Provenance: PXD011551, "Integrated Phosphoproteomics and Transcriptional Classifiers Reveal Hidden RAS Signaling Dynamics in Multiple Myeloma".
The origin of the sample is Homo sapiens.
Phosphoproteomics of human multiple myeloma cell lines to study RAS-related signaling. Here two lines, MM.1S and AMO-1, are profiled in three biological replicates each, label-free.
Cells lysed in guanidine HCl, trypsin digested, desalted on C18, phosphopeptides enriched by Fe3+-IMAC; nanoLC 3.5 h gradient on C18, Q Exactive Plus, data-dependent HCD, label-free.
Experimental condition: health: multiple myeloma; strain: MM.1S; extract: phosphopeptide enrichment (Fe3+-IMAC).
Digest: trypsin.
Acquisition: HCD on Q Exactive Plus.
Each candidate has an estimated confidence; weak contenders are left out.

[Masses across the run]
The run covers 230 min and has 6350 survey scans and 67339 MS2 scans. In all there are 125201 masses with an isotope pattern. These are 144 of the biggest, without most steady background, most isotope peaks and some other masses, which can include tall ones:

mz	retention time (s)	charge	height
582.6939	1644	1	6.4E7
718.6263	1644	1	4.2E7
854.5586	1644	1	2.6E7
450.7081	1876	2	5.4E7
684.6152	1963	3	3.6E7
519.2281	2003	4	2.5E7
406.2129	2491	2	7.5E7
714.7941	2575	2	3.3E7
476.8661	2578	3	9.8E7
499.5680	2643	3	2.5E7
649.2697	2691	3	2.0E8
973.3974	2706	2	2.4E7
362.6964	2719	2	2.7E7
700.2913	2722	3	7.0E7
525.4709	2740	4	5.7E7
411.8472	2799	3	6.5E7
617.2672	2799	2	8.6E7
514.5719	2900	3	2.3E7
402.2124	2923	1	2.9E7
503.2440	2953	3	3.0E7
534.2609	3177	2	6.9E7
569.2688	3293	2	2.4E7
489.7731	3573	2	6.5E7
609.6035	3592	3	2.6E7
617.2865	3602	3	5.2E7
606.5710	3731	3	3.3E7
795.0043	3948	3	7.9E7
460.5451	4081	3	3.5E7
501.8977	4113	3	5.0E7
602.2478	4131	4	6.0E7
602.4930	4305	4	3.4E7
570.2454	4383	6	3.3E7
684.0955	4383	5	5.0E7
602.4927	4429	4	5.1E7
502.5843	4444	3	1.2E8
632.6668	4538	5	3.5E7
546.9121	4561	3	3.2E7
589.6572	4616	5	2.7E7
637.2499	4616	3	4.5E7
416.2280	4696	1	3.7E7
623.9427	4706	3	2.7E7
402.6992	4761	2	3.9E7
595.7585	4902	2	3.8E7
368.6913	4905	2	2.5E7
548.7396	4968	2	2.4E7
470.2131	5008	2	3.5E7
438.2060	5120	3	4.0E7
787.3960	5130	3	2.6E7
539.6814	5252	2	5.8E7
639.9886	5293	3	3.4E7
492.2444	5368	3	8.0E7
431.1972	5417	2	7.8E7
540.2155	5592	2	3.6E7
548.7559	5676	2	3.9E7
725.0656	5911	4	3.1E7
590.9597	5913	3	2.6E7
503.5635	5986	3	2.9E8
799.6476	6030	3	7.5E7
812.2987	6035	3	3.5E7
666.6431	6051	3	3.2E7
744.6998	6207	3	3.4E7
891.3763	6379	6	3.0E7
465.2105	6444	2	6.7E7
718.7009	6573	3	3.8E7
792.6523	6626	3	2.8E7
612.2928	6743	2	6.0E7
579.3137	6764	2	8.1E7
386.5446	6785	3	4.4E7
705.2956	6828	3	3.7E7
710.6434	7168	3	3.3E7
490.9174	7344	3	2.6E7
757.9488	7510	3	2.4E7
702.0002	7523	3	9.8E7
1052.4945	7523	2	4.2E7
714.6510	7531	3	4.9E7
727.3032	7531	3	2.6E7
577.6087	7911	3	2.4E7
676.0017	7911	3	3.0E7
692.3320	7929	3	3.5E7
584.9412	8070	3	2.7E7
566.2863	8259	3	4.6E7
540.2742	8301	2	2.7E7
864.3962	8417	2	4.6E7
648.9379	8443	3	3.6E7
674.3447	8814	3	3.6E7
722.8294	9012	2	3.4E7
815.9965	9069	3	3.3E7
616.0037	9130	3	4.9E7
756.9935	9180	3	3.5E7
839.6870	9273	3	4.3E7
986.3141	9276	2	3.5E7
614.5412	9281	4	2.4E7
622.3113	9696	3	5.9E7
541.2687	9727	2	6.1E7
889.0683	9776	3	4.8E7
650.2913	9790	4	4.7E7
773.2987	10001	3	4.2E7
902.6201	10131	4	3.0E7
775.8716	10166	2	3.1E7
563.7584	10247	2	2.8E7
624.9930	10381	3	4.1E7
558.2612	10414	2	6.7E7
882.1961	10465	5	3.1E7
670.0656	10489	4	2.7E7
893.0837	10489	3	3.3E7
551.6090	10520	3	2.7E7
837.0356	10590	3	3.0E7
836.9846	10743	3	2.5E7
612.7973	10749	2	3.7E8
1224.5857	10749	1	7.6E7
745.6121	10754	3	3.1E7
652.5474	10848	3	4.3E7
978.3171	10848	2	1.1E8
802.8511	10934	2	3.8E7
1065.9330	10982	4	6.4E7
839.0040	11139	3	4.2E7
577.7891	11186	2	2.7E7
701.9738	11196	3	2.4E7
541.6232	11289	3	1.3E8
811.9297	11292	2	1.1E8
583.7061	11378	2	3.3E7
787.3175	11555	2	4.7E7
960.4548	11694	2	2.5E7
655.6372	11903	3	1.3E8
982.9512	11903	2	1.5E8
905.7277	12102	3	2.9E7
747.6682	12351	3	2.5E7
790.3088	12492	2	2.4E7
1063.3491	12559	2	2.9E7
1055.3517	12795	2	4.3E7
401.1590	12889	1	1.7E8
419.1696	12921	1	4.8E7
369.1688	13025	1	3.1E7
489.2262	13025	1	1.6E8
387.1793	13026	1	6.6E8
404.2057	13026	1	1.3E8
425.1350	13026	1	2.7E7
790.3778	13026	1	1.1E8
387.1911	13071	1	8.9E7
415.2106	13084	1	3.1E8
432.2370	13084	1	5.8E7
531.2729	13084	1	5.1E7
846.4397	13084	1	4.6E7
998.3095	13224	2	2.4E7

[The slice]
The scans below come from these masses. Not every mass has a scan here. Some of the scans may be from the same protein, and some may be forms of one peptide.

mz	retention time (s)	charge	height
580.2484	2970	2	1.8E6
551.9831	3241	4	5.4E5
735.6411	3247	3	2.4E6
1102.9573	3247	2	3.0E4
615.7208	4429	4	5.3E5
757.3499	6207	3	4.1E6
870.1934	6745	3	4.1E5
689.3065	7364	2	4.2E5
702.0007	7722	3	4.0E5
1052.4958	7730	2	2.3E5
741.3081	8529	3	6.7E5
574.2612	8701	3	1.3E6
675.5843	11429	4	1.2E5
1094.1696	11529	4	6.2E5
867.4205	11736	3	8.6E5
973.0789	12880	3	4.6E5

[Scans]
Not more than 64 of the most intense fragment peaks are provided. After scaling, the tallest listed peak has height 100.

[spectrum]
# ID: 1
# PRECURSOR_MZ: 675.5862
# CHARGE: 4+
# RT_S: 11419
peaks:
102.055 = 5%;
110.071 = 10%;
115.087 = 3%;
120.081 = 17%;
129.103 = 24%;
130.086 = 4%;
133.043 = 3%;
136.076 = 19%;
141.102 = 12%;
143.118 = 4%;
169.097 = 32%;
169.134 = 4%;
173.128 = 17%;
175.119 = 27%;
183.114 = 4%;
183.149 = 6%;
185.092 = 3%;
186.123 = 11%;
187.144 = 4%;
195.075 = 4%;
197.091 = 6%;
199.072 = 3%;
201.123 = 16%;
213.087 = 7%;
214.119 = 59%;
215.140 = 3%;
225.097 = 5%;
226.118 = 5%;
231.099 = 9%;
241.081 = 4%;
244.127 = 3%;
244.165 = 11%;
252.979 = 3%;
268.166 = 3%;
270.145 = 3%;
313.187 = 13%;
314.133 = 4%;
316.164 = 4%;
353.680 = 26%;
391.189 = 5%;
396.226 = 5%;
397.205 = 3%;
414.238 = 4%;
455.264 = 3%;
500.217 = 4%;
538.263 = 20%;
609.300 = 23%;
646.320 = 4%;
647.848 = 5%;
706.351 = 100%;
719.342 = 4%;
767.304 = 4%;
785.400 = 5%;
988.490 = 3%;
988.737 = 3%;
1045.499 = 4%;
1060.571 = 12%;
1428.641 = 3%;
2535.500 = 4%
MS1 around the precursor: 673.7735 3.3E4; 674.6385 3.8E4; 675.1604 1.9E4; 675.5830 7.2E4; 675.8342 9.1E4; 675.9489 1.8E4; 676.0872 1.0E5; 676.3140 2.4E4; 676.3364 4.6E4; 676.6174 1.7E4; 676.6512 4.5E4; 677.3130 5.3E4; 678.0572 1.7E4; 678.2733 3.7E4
Best hit: VNVTVDYIRPAS[Phospho]PATETVPAFSER 70% or VNVTVDYIRPASPAT[Phospho]ETVPAFSER 10% or VNVTVDYIRPASPATET[Phospho]VPAFSER 10%
Same sequence; the site is what is uncertain.
From: Staphylococcal nuclease domain-containing protein 1 (SND1, Q7KZF4)
Identified fragments for the first candidate:
  175.119 y1
  538.263 y4
  609.300 y5
  706.351 y6
  353.680 y6++
  214.119 b2
  313.187 b3
  414.238 b4
  1060.571 b9
  197.091 b2-NH3
  396.226 b4-H2O
  397.205 b4-NH3
  988.490 b18-H2O++
  186.123 a2
  141.102 internal PA-CO
  169.097 internal PA
  173.128 internal VT-CO
  183.114 internal VT-H2O
  201.123 internal VT
  213.087 internal TE-H2O
  231.099 internal TE
  268.166 internal VPA
  270.145 internal PAT
  316.164 internal PAF
  102.055 Imm-E
  120.081 Imm-F
  136.076 Imm-Y

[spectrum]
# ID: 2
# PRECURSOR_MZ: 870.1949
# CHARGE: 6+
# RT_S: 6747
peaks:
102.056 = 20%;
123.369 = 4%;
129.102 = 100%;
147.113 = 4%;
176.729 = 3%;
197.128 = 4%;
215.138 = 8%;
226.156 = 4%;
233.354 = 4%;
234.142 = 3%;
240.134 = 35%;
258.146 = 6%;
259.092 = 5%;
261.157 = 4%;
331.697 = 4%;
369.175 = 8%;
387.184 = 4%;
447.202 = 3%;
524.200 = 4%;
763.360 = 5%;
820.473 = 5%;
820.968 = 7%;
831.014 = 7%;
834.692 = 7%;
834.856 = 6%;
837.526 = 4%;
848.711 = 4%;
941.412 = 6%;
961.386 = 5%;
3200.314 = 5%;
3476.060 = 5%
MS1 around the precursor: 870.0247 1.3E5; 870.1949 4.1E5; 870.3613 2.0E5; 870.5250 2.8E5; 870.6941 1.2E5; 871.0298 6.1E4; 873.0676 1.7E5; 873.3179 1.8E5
Best hit: not identified

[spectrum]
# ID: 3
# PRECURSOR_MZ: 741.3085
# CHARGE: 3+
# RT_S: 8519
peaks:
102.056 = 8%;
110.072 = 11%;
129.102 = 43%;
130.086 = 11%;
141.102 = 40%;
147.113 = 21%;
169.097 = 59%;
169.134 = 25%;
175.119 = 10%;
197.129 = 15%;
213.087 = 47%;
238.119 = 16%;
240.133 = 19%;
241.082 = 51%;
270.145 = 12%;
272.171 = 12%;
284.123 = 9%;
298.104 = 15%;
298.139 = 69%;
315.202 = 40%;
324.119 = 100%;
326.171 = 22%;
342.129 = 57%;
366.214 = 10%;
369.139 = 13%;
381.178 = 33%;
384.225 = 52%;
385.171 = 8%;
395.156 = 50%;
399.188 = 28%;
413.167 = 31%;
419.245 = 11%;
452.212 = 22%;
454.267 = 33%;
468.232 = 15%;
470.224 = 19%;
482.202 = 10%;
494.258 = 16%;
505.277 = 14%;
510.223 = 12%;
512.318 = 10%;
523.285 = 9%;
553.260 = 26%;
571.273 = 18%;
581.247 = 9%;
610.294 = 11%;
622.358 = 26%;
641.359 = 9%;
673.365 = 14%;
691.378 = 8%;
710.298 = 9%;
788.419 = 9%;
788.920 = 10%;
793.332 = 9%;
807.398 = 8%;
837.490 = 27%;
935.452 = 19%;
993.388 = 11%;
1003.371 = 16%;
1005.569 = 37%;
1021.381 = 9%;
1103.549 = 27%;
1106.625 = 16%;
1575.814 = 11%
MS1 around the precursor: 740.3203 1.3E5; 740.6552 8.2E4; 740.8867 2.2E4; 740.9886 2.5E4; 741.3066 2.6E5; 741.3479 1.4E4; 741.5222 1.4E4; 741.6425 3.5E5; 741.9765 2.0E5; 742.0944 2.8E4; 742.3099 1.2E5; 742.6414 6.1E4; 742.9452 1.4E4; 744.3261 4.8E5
Best hit: S[Phospho]ET[Phospho]APAETATPAPVEKS[Phospho]PAK 70% or S[Phospho]ETAPAET[Phospho]ATPAPVEKS[Phospho]PAK 5%
Same sequence; the site is what is uncertain.
From: Histone H1.5 (H1-5, P16401), if the peptide is right
Identified fragments for the first candidate:
  147.113 y1
  315.202 y3
  482.202 y4
  610.294 y5
  935.452 y8
  468.232 y8++
  1103.549 y10
  129.102 y1-H2O
  130.086 y1-NH3
  384.225 y4-H3PO4
  512.318 y5-H3PO4
  641.359 y6-H3PO4
  837.490 y8-H3PO4
  419.245 y8-H3PO4++
  1005.569 y10-H3PO4
  1106.625 y11-H3PO4
  788.419 y16-H3PO4++
  1021.381 b10-H3PO4
  240.133 internal APA
  270.145 internal ATP
  298.139 internal PAE
  326.171 internal PVE
  399.188 internal PAET
  454.267 internal PVEK
  470.224 internal PAETA
  494.258 internal PAPVE
  571.273 internal PAETAT
  622.358 internal PAPVEK
  102.056 Imm-E
  788.920 y16-H3PO4++ isotope

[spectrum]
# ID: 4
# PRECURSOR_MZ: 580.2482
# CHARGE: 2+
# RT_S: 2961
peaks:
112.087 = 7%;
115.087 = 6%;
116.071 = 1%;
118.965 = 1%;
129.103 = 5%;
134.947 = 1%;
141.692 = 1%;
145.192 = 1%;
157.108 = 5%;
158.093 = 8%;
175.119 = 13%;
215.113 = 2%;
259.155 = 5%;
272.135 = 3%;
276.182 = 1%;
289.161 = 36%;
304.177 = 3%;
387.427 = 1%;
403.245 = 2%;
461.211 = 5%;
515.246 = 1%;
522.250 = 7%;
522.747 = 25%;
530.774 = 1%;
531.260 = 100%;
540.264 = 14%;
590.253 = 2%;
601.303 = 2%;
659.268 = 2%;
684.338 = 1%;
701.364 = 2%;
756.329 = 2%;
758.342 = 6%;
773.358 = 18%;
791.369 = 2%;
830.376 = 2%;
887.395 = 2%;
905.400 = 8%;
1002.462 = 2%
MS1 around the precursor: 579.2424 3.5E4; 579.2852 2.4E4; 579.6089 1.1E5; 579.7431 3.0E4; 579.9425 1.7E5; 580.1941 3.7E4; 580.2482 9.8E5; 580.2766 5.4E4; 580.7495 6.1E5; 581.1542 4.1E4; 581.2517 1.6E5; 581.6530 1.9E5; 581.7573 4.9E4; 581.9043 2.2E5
Best hit: RFVS[Phospho]EGDGGR 99%
From: Programmed cell death protein 4 (PDCD4, Q53EL6)
Identified fragments:
  175.119 y1
  289.161 y3
  461.211 y5
  590.253 y6
  304.177 b2
  403.245 b3
  157.108 y1-H2O
  158.093 y1-NH3
  215.113 y2-NH3
  272.135 y3-NH3
  659.268 y7-H3PO4
  758.342 y8-H3PO4
  601.303 b5-H3PO4
  773.358 b7-H3PO4
  830.376 b8-H3PO4
  887.395 b9-H3PO4
  276.182 a2
  531.260 precursor-H3PO4++
  112.087 Imm-R-NH3

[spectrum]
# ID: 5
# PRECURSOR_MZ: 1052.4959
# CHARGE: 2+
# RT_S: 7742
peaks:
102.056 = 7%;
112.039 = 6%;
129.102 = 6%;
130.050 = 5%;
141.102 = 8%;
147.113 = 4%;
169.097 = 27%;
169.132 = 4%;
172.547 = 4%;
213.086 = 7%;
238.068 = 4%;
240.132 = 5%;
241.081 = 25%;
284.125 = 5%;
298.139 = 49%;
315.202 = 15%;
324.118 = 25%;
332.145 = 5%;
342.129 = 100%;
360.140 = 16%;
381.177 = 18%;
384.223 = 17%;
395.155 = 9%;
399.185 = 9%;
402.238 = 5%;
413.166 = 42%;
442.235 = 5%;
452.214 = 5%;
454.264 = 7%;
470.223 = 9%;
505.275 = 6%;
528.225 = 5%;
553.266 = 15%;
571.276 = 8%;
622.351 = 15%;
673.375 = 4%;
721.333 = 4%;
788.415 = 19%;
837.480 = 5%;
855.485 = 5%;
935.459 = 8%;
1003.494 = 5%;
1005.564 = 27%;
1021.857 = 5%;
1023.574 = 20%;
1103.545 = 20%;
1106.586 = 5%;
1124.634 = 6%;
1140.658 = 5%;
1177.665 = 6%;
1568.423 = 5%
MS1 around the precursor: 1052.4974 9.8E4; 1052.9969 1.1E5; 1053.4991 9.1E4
Best hit: [Acetyl]-SETAPAETATPAPVEKS[Phospho]PAK 98%
From: Histone H1.5 (H1-5, P16401)
Identified fragments:
  147.113 y1
  315.202 y3
  935.459 y8
  1103.545 y10
  130.050 b1
  360.140 b3
  528.225 b5
  129.102 y1-H2O
  384.223 y4-H3PO4
  721.333 y6-H2O
  837.480 y8-H3PO4
  1005.564 y10-H3PO4
  1177.665 y12-H3PO4
  788.415 y16-H3PO4++
  241.081 b2-H2O
  342.129 b3-H2O
  413.166 b4-H2O
  102.056 a1
  332.145 a3
  1003.494 precursor-H3PO4++
  141.102 internal AP-CO
  169.097 internal AP
  240.132 internal APA
  298.139 internal PAE
  399.185 internal ETAP
  454.264 internal PVEK
  470.223 internal PAETA
  571.276 internal PAETAT

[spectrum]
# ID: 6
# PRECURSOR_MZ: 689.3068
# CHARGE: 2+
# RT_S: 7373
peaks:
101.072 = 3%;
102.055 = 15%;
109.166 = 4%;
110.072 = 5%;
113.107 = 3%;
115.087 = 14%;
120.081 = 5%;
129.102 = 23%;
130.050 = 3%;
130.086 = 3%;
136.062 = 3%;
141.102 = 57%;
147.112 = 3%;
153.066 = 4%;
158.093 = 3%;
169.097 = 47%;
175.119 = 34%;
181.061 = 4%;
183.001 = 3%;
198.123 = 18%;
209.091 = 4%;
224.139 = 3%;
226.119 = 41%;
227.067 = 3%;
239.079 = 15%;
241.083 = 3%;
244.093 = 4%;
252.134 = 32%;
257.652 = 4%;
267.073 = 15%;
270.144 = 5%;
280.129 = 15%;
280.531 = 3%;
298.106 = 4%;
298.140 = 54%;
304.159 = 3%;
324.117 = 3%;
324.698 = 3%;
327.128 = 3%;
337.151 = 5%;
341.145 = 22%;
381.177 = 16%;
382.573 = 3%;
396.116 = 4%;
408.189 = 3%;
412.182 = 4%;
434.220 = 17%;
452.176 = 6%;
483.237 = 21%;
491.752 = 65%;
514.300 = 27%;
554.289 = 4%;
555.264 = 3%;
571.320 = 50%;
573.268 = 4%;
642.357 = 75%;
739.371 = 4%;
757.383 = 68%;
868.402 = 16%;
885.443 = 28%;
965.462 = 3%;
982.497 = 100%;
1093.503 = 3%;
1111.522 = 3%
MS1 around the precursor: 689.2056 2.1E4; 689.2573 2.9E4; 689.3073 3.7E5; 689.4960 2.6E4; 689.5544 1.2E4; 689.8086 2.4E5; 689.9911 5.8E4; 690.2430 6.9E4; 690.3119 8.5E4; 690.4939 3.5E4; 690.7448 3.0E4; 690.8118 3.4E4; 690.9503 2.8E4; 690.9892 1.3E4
Best hit: S[Phospho]VEPQDAGPLER 99%
From: Opioid growth factor receptor (OGFR, Q9NZT2)
Identified fragments:
  175.119 y1
  304.159 y2
  514.300 y4
  571.320 y5
  642.357 y6
  757.383 y7
  885.443 y8
  982.497 y9
  491.752 y9++
  267.073 b2
  396.116 b3
  158.093 y1-NH3
  554.289 y5-NH3
  739.371 y7-H2O
  434.220 y8-H2O++
  965.462 y9-NH3
  483.237 y9-NH3++
  169.097 b2-H3PO4
  298.140 b3-H3PO4
  239.079 a2
  198.123 internal PQ-CO
  226.119 internal PQ
  244.093 internal QD
  341.145 internal PQD
  412.182 internal PQDA
  101.072 Imm-Q
  102.055 Imm-E

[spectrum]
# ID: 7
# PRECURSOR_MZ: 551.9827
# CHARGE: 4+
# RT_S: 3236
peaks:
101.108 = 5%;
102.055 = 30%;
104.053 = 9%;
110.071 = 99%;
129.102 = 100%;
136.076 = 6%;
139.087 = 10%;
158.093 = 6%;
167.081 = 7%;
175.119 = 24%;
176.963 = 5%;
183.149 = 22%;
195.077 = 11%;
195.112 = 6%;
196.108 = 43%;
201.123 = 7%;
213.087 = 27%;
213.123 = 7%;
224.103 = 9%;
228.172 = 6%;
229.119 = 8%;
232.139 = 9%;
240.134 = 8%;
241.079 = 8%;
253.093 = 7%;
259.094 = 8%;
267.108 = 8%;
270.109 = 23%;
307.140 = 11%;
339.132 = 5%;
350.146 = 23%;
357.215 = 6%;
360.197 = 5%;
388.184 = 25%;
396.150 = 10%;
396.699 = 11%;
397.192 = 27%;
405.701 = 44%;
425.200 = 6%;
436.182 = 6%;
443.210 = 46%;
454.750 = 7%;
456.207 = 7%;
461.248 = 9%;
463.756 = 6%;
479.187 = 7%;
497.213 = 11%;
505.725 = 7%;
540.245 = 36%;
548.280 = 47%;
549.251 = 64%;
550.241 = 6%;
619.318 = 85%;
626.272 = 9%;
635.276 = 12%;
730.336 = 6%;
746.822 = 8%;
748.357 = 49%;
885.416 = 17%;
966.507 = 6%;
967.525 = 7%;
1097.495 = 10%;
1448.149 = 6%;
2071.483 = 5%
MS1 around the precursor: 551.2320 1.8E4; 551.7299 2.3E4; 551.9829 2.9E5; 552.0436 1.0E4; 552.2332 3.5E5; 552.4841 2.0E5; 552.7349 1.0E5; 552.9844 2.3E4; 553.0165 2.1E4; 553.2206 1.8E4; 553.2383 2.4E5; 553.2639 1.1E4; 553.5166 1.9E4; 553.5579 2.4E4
Best hit: KVEEEGS[Phospho]PGDPDHEASTQGR 99%
From: Opioid growth factor receptor (OGFR, Q9NZT2)
Identified fragments:
  175.119 y1
  232.139 y2
  360.197 y3
  461.248 y4
  548.280 y5
  619.318 y6
  748.357 y7
  885.416 y8
  443.210 y8++
  1097.495 y10
  549.251 y10++
  635.276 y12++
  456.207 y13+++
  228.172 b2
  357.215 b3
  158.093 y1-NH3
  730.336 y7-H2O
  540.245 y10-H2O++
  626.272 y12-H2O++
  746.822 y15-H3PO4++
  505.725 b10-H3PO4++
  101.108 a1
  201.123 internal VE-CO
  213.087 internal DP
  229.119 internal VE
  241.079 internal EE-H2O
  253.093 internal DH
  259.094 internal EE
  267.108 internal HE
  270.109 internal PGD
  350.146 internal PDH
  388.184 internal ASTQ
  479.187 internal PDHE
  102.055 Imm-E
  110.071 Imm-H

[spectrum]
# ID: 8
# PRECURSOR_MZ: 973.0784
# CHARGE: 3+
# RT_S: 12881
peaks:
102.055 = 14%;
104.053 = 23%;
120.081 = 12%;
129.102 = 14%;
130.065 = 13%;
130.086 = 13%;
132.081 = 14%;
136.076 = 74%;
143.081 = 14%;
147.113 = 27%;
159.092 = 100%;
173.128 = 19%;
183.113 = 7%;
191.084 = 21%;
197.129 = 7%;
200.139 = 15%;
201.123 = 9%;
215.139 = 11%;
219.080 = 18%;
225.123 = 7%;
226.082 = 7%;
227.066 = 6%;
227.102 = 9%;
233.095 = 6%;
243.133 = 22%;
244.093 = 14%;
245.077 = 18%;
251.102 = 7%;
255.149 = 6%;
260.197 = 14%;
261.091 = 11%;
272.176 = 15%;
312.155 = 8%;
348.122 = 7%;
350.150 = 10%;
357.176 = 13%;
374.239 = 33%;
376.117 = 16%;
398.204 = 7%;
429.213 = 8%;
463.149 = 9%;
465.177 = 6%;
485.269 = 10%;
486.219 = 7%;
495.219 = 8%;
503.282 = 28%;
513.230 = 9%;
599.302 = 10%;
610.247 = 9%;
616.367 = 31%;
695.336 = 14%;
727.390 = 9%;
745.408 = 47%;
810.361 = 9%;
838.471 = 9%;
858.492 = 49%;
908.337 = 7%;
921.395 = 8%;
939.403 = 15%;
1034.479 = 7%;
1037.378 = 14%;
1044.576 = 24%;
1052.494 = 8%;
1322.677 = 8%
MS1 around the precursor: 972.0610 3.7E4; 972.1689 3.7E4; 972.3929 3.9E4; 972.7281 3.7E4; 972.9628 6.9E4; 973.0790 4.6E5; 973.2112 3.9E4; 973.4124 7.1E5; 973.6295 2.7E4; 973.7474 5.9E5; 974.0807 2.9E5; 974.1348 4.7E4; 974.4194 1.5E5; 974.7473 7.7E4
Best hit: SIS[Phospho]QDS[Phospho]LDELSMEDYWIELENIK 65% or S[Phospho]ISQDS[Phospho]LDELSMEDYWIELENIK 10% or SIS[Phospho]QDSLDELS[Phospho]MEDYWIELENIK 10% or SISQDS[Phospho]LDELS[Phospho]MEDYWIELENIK 5%
Same sequence; the site is what is uncertain.
From: Rho GTPase-activating protein 18 (ARHGAP18, Q8N392)
Identified fragments for the first candidate:
  147.113 y1
  260.197 y2
  374.239 y3
  503.282 y4
  616.367 y5
  745.408 y6
  858.492 y7
  1044.576 y8
  201.123 b2
  129.102 y1-H2O
  130.086 y1-NH3
  485.269 y4-H2O
  183.113 b2-H2O
  398.204 b4-H3PO4
  513.230 b5-H3PO4
  908.337 b8-H3PO4
  1037.378 b9-H3PO4
  173.128 a2
  191.084 internal SM-CO
  215.139 internal EL-CO
  219.080 internal SM
  225.123 internal EL-H2O
  227.066 internal DE-H2O
  233.095 internal ME-CO
  243.133 internal EL
  244.093 internal QD
  245.077 internal DE
  261.091 internal ME
  348.122 internal SME
  350.150 internal YW
  357.176 internal LEN
  376.117 internal MED
  429.213 internal WIE
  463.149 internal SMED
  465.177 internal DYW
  486.219 internal ELEN
  102.055 Imm-E
  104.053 Imm-M
  136.076 Imm-Y
  159.092 Imm-W

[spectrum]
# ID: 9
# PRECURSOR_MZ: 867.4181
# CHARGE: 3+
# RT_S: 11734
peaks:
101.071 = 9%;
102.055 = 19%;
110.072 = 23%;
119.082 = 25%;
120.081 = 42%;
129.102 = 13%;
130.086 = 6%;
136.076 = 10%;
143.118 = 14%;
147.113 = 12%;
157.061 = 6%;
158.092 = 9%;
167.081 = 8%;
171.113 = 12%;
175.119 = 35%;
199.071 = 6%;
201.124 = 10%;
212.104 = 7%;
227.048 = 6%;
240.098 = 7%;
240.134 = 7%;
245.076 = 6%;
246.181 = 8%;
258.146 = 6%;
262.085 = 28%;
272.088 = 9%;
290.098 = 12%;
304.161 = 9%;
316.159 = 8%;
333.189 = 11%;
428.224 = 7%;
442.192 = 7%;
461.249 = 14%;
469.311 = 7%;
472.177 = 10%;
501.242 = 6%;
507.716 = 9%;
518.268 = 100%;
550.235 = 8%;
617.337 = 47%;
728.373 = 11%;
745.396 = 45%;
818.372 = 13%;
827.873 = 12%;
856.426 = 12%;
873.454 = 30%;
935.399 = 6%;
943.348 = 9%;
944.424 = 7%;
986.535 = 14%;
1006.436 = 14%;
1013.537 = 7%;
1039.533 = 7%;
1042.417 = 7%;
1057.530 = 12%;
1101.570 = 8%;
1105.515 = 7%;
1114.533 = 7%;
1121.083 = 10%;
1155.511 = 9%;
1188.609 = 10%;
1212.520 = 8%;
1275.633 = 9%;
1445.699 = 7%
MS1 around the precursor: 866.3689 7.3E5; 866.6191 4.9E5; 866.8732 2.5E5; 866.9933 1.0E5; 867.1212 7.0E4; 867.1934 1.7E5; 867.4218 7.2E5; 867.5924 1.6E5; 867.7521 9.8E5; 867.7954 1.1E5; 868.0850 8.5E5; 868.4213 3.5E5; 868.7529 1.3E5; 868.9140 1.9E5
Best hit: TC[Carbamidomethyl]FS[Phospho]PNRVIGLSSDLQQVGGASAR 99%
From: Eukaryotic translation initiation factor 3 subunit F (EIF3F, O00303)
Identified fragments:
  175.119 y1
  333.189 y3
  461.249 y5
  518.268 y6
  617.337 y7
  745.396 y8
  873.454 y9
  986.535 y10
  1101.570 y11
  1188.609 y12
  1275.633 y13
  262.085 b2
  943.348 b7
  472.177 b7++
  1042.417 b8
  1155.511 b9
  1212.520 b10
  158.092 y1-NH3
  316.159 y3-NH3
  501.242 y6-NH3
  728.373 y8-NH3
  856.426 y9-NH3
  428.224 y9-H2O++
  1121.083 y22-H3PO4++
  1057.530 b9-H3PO4
  1114.533 b10-H3PO4
  143.118 internal IG-CO
  171.113 internal IG
  201.124 internal LS
  212.104 internal PN
  240.134 internal GLS-H2O
  258.146 internal GLS
  272.088 internal SSD-H2O
  290.098 internal SSD
  101.071 Imm-Q
  120.081 Imm-F

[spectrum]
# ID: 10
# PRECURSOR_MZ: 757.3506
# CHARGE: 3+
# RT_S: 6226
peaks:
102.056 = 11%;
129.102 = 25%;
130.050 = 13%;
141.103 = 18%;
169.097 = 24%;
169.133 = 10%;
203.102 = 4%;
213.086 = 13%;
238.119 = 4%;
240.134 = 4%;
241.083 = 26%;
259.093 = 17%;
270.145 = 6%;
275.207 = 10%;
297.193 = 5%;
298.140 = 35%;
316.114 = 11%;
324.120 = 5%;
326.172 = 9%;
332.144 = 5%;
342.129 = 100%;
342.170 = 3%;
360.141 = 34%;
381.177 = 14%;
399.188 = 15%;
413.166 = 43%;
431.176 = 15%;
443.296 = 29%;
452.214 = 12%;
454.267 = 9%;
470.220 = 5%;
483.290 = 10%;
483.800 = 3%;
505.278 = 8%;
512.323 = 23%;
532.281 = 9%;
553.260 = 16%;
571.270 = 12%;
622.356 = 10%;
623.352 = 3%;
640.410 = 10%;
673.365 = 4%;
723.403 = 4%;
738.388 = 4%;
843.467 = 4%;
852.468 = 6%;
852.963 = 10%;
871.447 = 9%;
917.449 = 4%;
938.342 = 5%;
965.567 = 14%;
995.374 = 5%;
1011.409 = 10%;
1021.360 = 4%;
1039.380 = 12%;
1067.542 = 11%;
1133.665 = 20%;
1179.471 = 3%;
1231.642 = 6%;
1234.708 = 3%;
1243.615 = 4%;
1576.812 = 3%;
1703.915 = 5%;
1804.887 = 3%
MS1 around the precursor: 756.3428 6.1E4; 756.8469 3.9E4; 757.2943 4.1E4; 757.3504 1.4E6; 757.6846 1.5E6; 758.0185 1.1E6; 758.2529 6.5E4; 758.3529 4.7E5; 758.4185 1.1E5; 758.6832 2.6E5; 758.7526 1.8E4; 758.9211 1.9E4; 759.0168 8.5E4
Best hit: S[Phospho]ETAPAETATPAPVEKS[Phospho]PAKK 75% or SET[Phospho]APAETATPAPVEKS[Phospho]PAKK 15%
Same sequence; the site is what is uncertain.
From: Histone H1.5 (H1-5, P16401)
Identified fragments for the first candidate:
  275.207 y2
  443.296 y4
  738.388 y6
  532.281 y9++
  1231.642 y11
  938.342 b9
  129.102 y1-H2O
  512.323 y5-H3PO4
  640.410 y6-H3PO4
  965.567 y9-H3PO4
  483.290 y9-H3PO4++
  1133.665 y11-H3PO4
  1234.708 y12-H3PO4
  1703.915 y17-H3PO4
  852.468 y17-H3PO4++
  240.134 internal APA
  270.145 internal TAP
  297.193 internal PAK
  298.140 internal PAE
  326.172 internal PVE
  399.188 internal ETAP
  454.267 internal PVEK
  470.220 internal PAETA
  571.270 internal PAETAT
  622.356 internal PAPVEK
  102.056 Imm-E
  852.963 y17-H3PO4++ isotope

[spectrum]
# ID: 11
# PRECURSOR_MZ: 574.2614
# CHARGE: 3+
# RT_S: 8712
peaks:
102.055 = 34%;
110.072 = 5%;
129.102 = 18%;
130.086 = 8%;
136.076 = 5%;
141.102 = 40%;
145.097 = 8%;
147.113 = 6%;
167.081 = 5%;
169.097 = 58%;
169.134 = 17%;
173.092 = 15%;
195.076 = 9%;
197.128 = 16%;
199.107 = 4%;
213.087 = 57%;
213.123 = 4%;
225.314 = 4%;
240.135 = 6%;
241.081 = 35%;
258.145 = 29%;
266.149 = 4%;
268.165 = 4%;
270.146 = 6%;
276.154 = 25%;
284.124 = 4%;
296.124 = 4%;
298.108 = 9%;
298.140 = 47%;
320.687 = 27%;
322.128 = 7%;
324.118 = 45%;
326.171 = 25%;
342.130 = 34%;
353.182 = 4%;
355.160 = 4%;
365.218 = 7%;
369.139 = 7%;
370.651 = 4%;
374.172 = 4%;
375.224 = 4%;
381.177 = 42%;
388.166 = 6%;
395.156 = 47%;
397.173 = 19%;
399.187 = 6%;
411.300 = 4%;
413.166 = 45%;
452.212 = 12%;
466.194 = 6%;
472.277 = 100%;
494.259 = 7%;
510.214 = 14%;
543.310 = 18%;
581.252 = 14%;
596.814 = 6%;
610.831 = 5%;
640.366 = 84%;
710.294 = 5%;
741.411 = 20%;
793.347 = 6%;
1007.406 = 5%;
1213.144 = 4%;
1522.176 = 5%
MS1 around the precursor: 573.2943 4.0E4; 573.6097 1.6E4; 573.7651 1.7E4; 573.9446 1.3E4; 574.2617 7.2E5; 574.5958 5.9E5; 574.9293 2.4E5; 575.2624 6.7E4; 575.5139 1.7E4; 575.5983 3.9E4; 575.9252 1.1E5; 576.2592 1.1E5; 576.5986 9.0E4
Best hit: [Acetyl]-S[Phospho]ETAPAETATPAPVEK 35% or [Acetyl]-SET[Phospho]APAETATPAPVEK 35% or [Acetyl]-SETAPAET[Phospho]ATPAPVEK 30%
Same sequence; the site is what is uncertain.
From: Histone H1.5 (H1-5, P16401)
Identified fragments for the first candidate:
  147.113 y1
  276.154 y2
  375.224 y3
  472.277 y4
  543.310 y5
  640.366 y6
  320.687 y6++
  741.411 y7
  129.102 y1-H2O
  130.086 y1-NH3
  258.145 y2-H2O
  596.814 y12-H2O++
  241.081 b2-H3PO4
  342.130 b3-H3PO4
  413.166 b4-H3PO4
  581.252 b6-H3PO4
  710.294 b7-H3PO4
  141.102 internal AP-CO
  145.097 internal TA-CO
  169.097 internal AP
  169.134 internal PV-CO
  173.092 internal TA
  197.128 internal PV
  199.107 internal TP
  240.135 internal APA
  266.149 internal PAP
  268.165 internal APV
  270.146 internal TAP
  298.140 internal PAE
  326.171 internal PVE
  365.218 internal PAPV
  399.187 internal ETAP
  494.259 internal PAPVE
  102.055 Imm-E

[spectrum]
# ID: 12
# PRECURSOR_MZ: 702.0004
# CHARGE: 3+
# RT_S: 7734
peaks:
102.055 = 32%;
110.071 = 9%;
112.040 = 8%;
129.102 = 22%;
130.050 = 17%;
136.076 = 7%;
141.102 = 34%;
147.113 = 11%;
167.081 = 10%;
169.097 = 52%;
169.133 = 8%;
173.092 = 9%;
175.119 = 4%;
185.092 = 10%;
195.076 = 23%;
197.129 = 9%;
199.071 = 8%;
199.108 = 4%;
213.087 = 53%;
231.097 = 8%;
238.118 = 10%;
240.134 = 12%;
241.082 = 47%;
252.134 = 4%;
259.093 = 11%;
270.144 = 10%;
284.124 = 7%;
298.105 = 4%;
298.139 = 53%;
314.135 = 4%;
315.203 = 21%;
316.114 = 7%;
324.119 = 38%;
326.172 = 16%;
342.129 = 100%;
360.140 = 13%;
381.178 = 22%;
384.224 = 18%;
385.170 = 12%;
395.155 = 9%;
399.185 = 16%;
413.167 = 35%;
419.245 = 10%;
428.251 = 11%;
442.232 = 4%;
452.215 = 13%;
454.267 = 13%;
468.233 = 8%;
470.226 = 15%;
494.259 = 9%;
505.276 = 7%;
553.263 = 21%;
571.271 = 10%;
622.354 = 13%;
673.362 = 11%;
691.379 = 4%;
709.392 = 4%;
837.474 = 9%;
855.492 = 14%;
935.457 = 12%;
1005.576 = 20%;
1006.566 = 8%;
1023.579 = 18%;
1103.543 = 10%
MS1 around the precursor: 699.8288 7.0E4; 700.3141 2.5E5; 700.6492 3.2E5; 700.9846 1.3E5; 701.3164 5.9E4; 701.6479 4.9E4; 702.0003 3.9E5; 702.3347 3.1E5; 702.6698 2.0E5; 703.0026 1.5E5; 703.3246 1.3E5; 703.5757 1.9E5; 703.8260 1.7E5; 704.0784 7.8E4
The same neutral mass as scan 5, in a different charge state and at about the same time. Shared peaks include scan 5's b1, b3, y1, y3, y8 and y10.
Best hit: [Acetyl]-SETAPAETATPAPVEKS[Phospho]PAK 85%
From: Histone H1.5 (H1-5, P16401)
Identified fragments:
  147.113 y1
  315.203 y3
  935.457 y8
  468.233 y8++
  1103.543 y10
  130.050 b1
  259.093 b2
  360.140 b3
  129.102 y1-H2O
  384.224 y4-H3PO4
  419.245 y8-H3PO4++
  1005.576 y10-H3PO4
  241.082 b2-H2O
  342.129 b3-H2O
  413.167 b4-H2O
  102.055 a1
  231.097 a2
  240.134 internal APA
  252.134 internal TAP-H2O
  270.144 internal TAP
  298.139 internal PAE
  326.172 internal PVE
  399.185 internal ETAP
  454.267 internal PVEK
  470.226 internal PAETA
  494.259 internal PAPVE
  571.271 internal PAETAT
  622.354 internal PAPVEK

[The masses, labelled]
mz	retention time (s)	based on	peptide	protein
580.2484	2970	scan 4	RFVS[Phospho]EGDGGR	PDCD4
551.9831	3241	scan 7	KVEEEGS[Phospho]PGDPDHEASTQGR	OGFR
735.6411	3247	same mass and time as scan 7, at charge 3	KVEEEGS[Phospho]PGDPDHEASTQGR	OGFR
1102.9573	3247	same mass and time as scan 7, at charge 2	KVEEEGS[Phospho]PGDPDHEASTQGR	OGFR
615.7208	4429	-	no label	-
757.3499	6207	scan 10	S[Phospho]ETAPAETATPAPVEKS[Phospho]PAKK (site uncertain)	H1-5
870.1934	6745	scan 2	no label	-
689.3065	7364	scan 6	S[Phospho]VEPQDAGPLER	OGFR
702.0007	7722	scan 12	[Acetyl]-SETAPAETATPAPVEKS[Phospho]PAK	H1-5
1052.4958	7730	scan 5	[Acetyl]-SETAPAETATPAPVEKS[Phospho]PAK	H1-5
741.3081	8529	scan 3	S[Phospho]ET[Phospho]APAETATPAPVEKS[Phospho]PAK (uncertain)	H1-5, if the peptide is right
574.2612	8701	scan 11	[Acetyl]-S[Phospho]ETAPAETATPAPVEK (site uncertain)	H1-5
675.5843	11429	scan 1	VNVTVDYIRPAS[Phospho]PATETVPAFSER (site uncertain)	SND1
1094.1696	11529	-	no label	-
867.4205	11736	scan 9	TC[Carbamidomethyl]FS[Phospho]PNRVIGLSSDLQQVGGASAR	EIF3F
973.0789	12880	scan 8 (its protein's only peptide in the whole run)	SIS[Phospho]QDS[Phospho]LDELSMEDYWIELENIK (site uncertain)	ARHGAP18 (rests on one peptide)

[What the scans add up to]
- Scans 5, 10, 11 and 12: 3 peptides of Histone H1.5 (H1-5, P16401). These scans cover residues 2-22 of its 226 residues. Scan 3 may belong here too.
- Scans 6 and 7: 2 peptides of Opioid growth factor receptor (OGFR, Q9NZT2). These scans cover residues 309-328 and 349-360 of its 677 residues.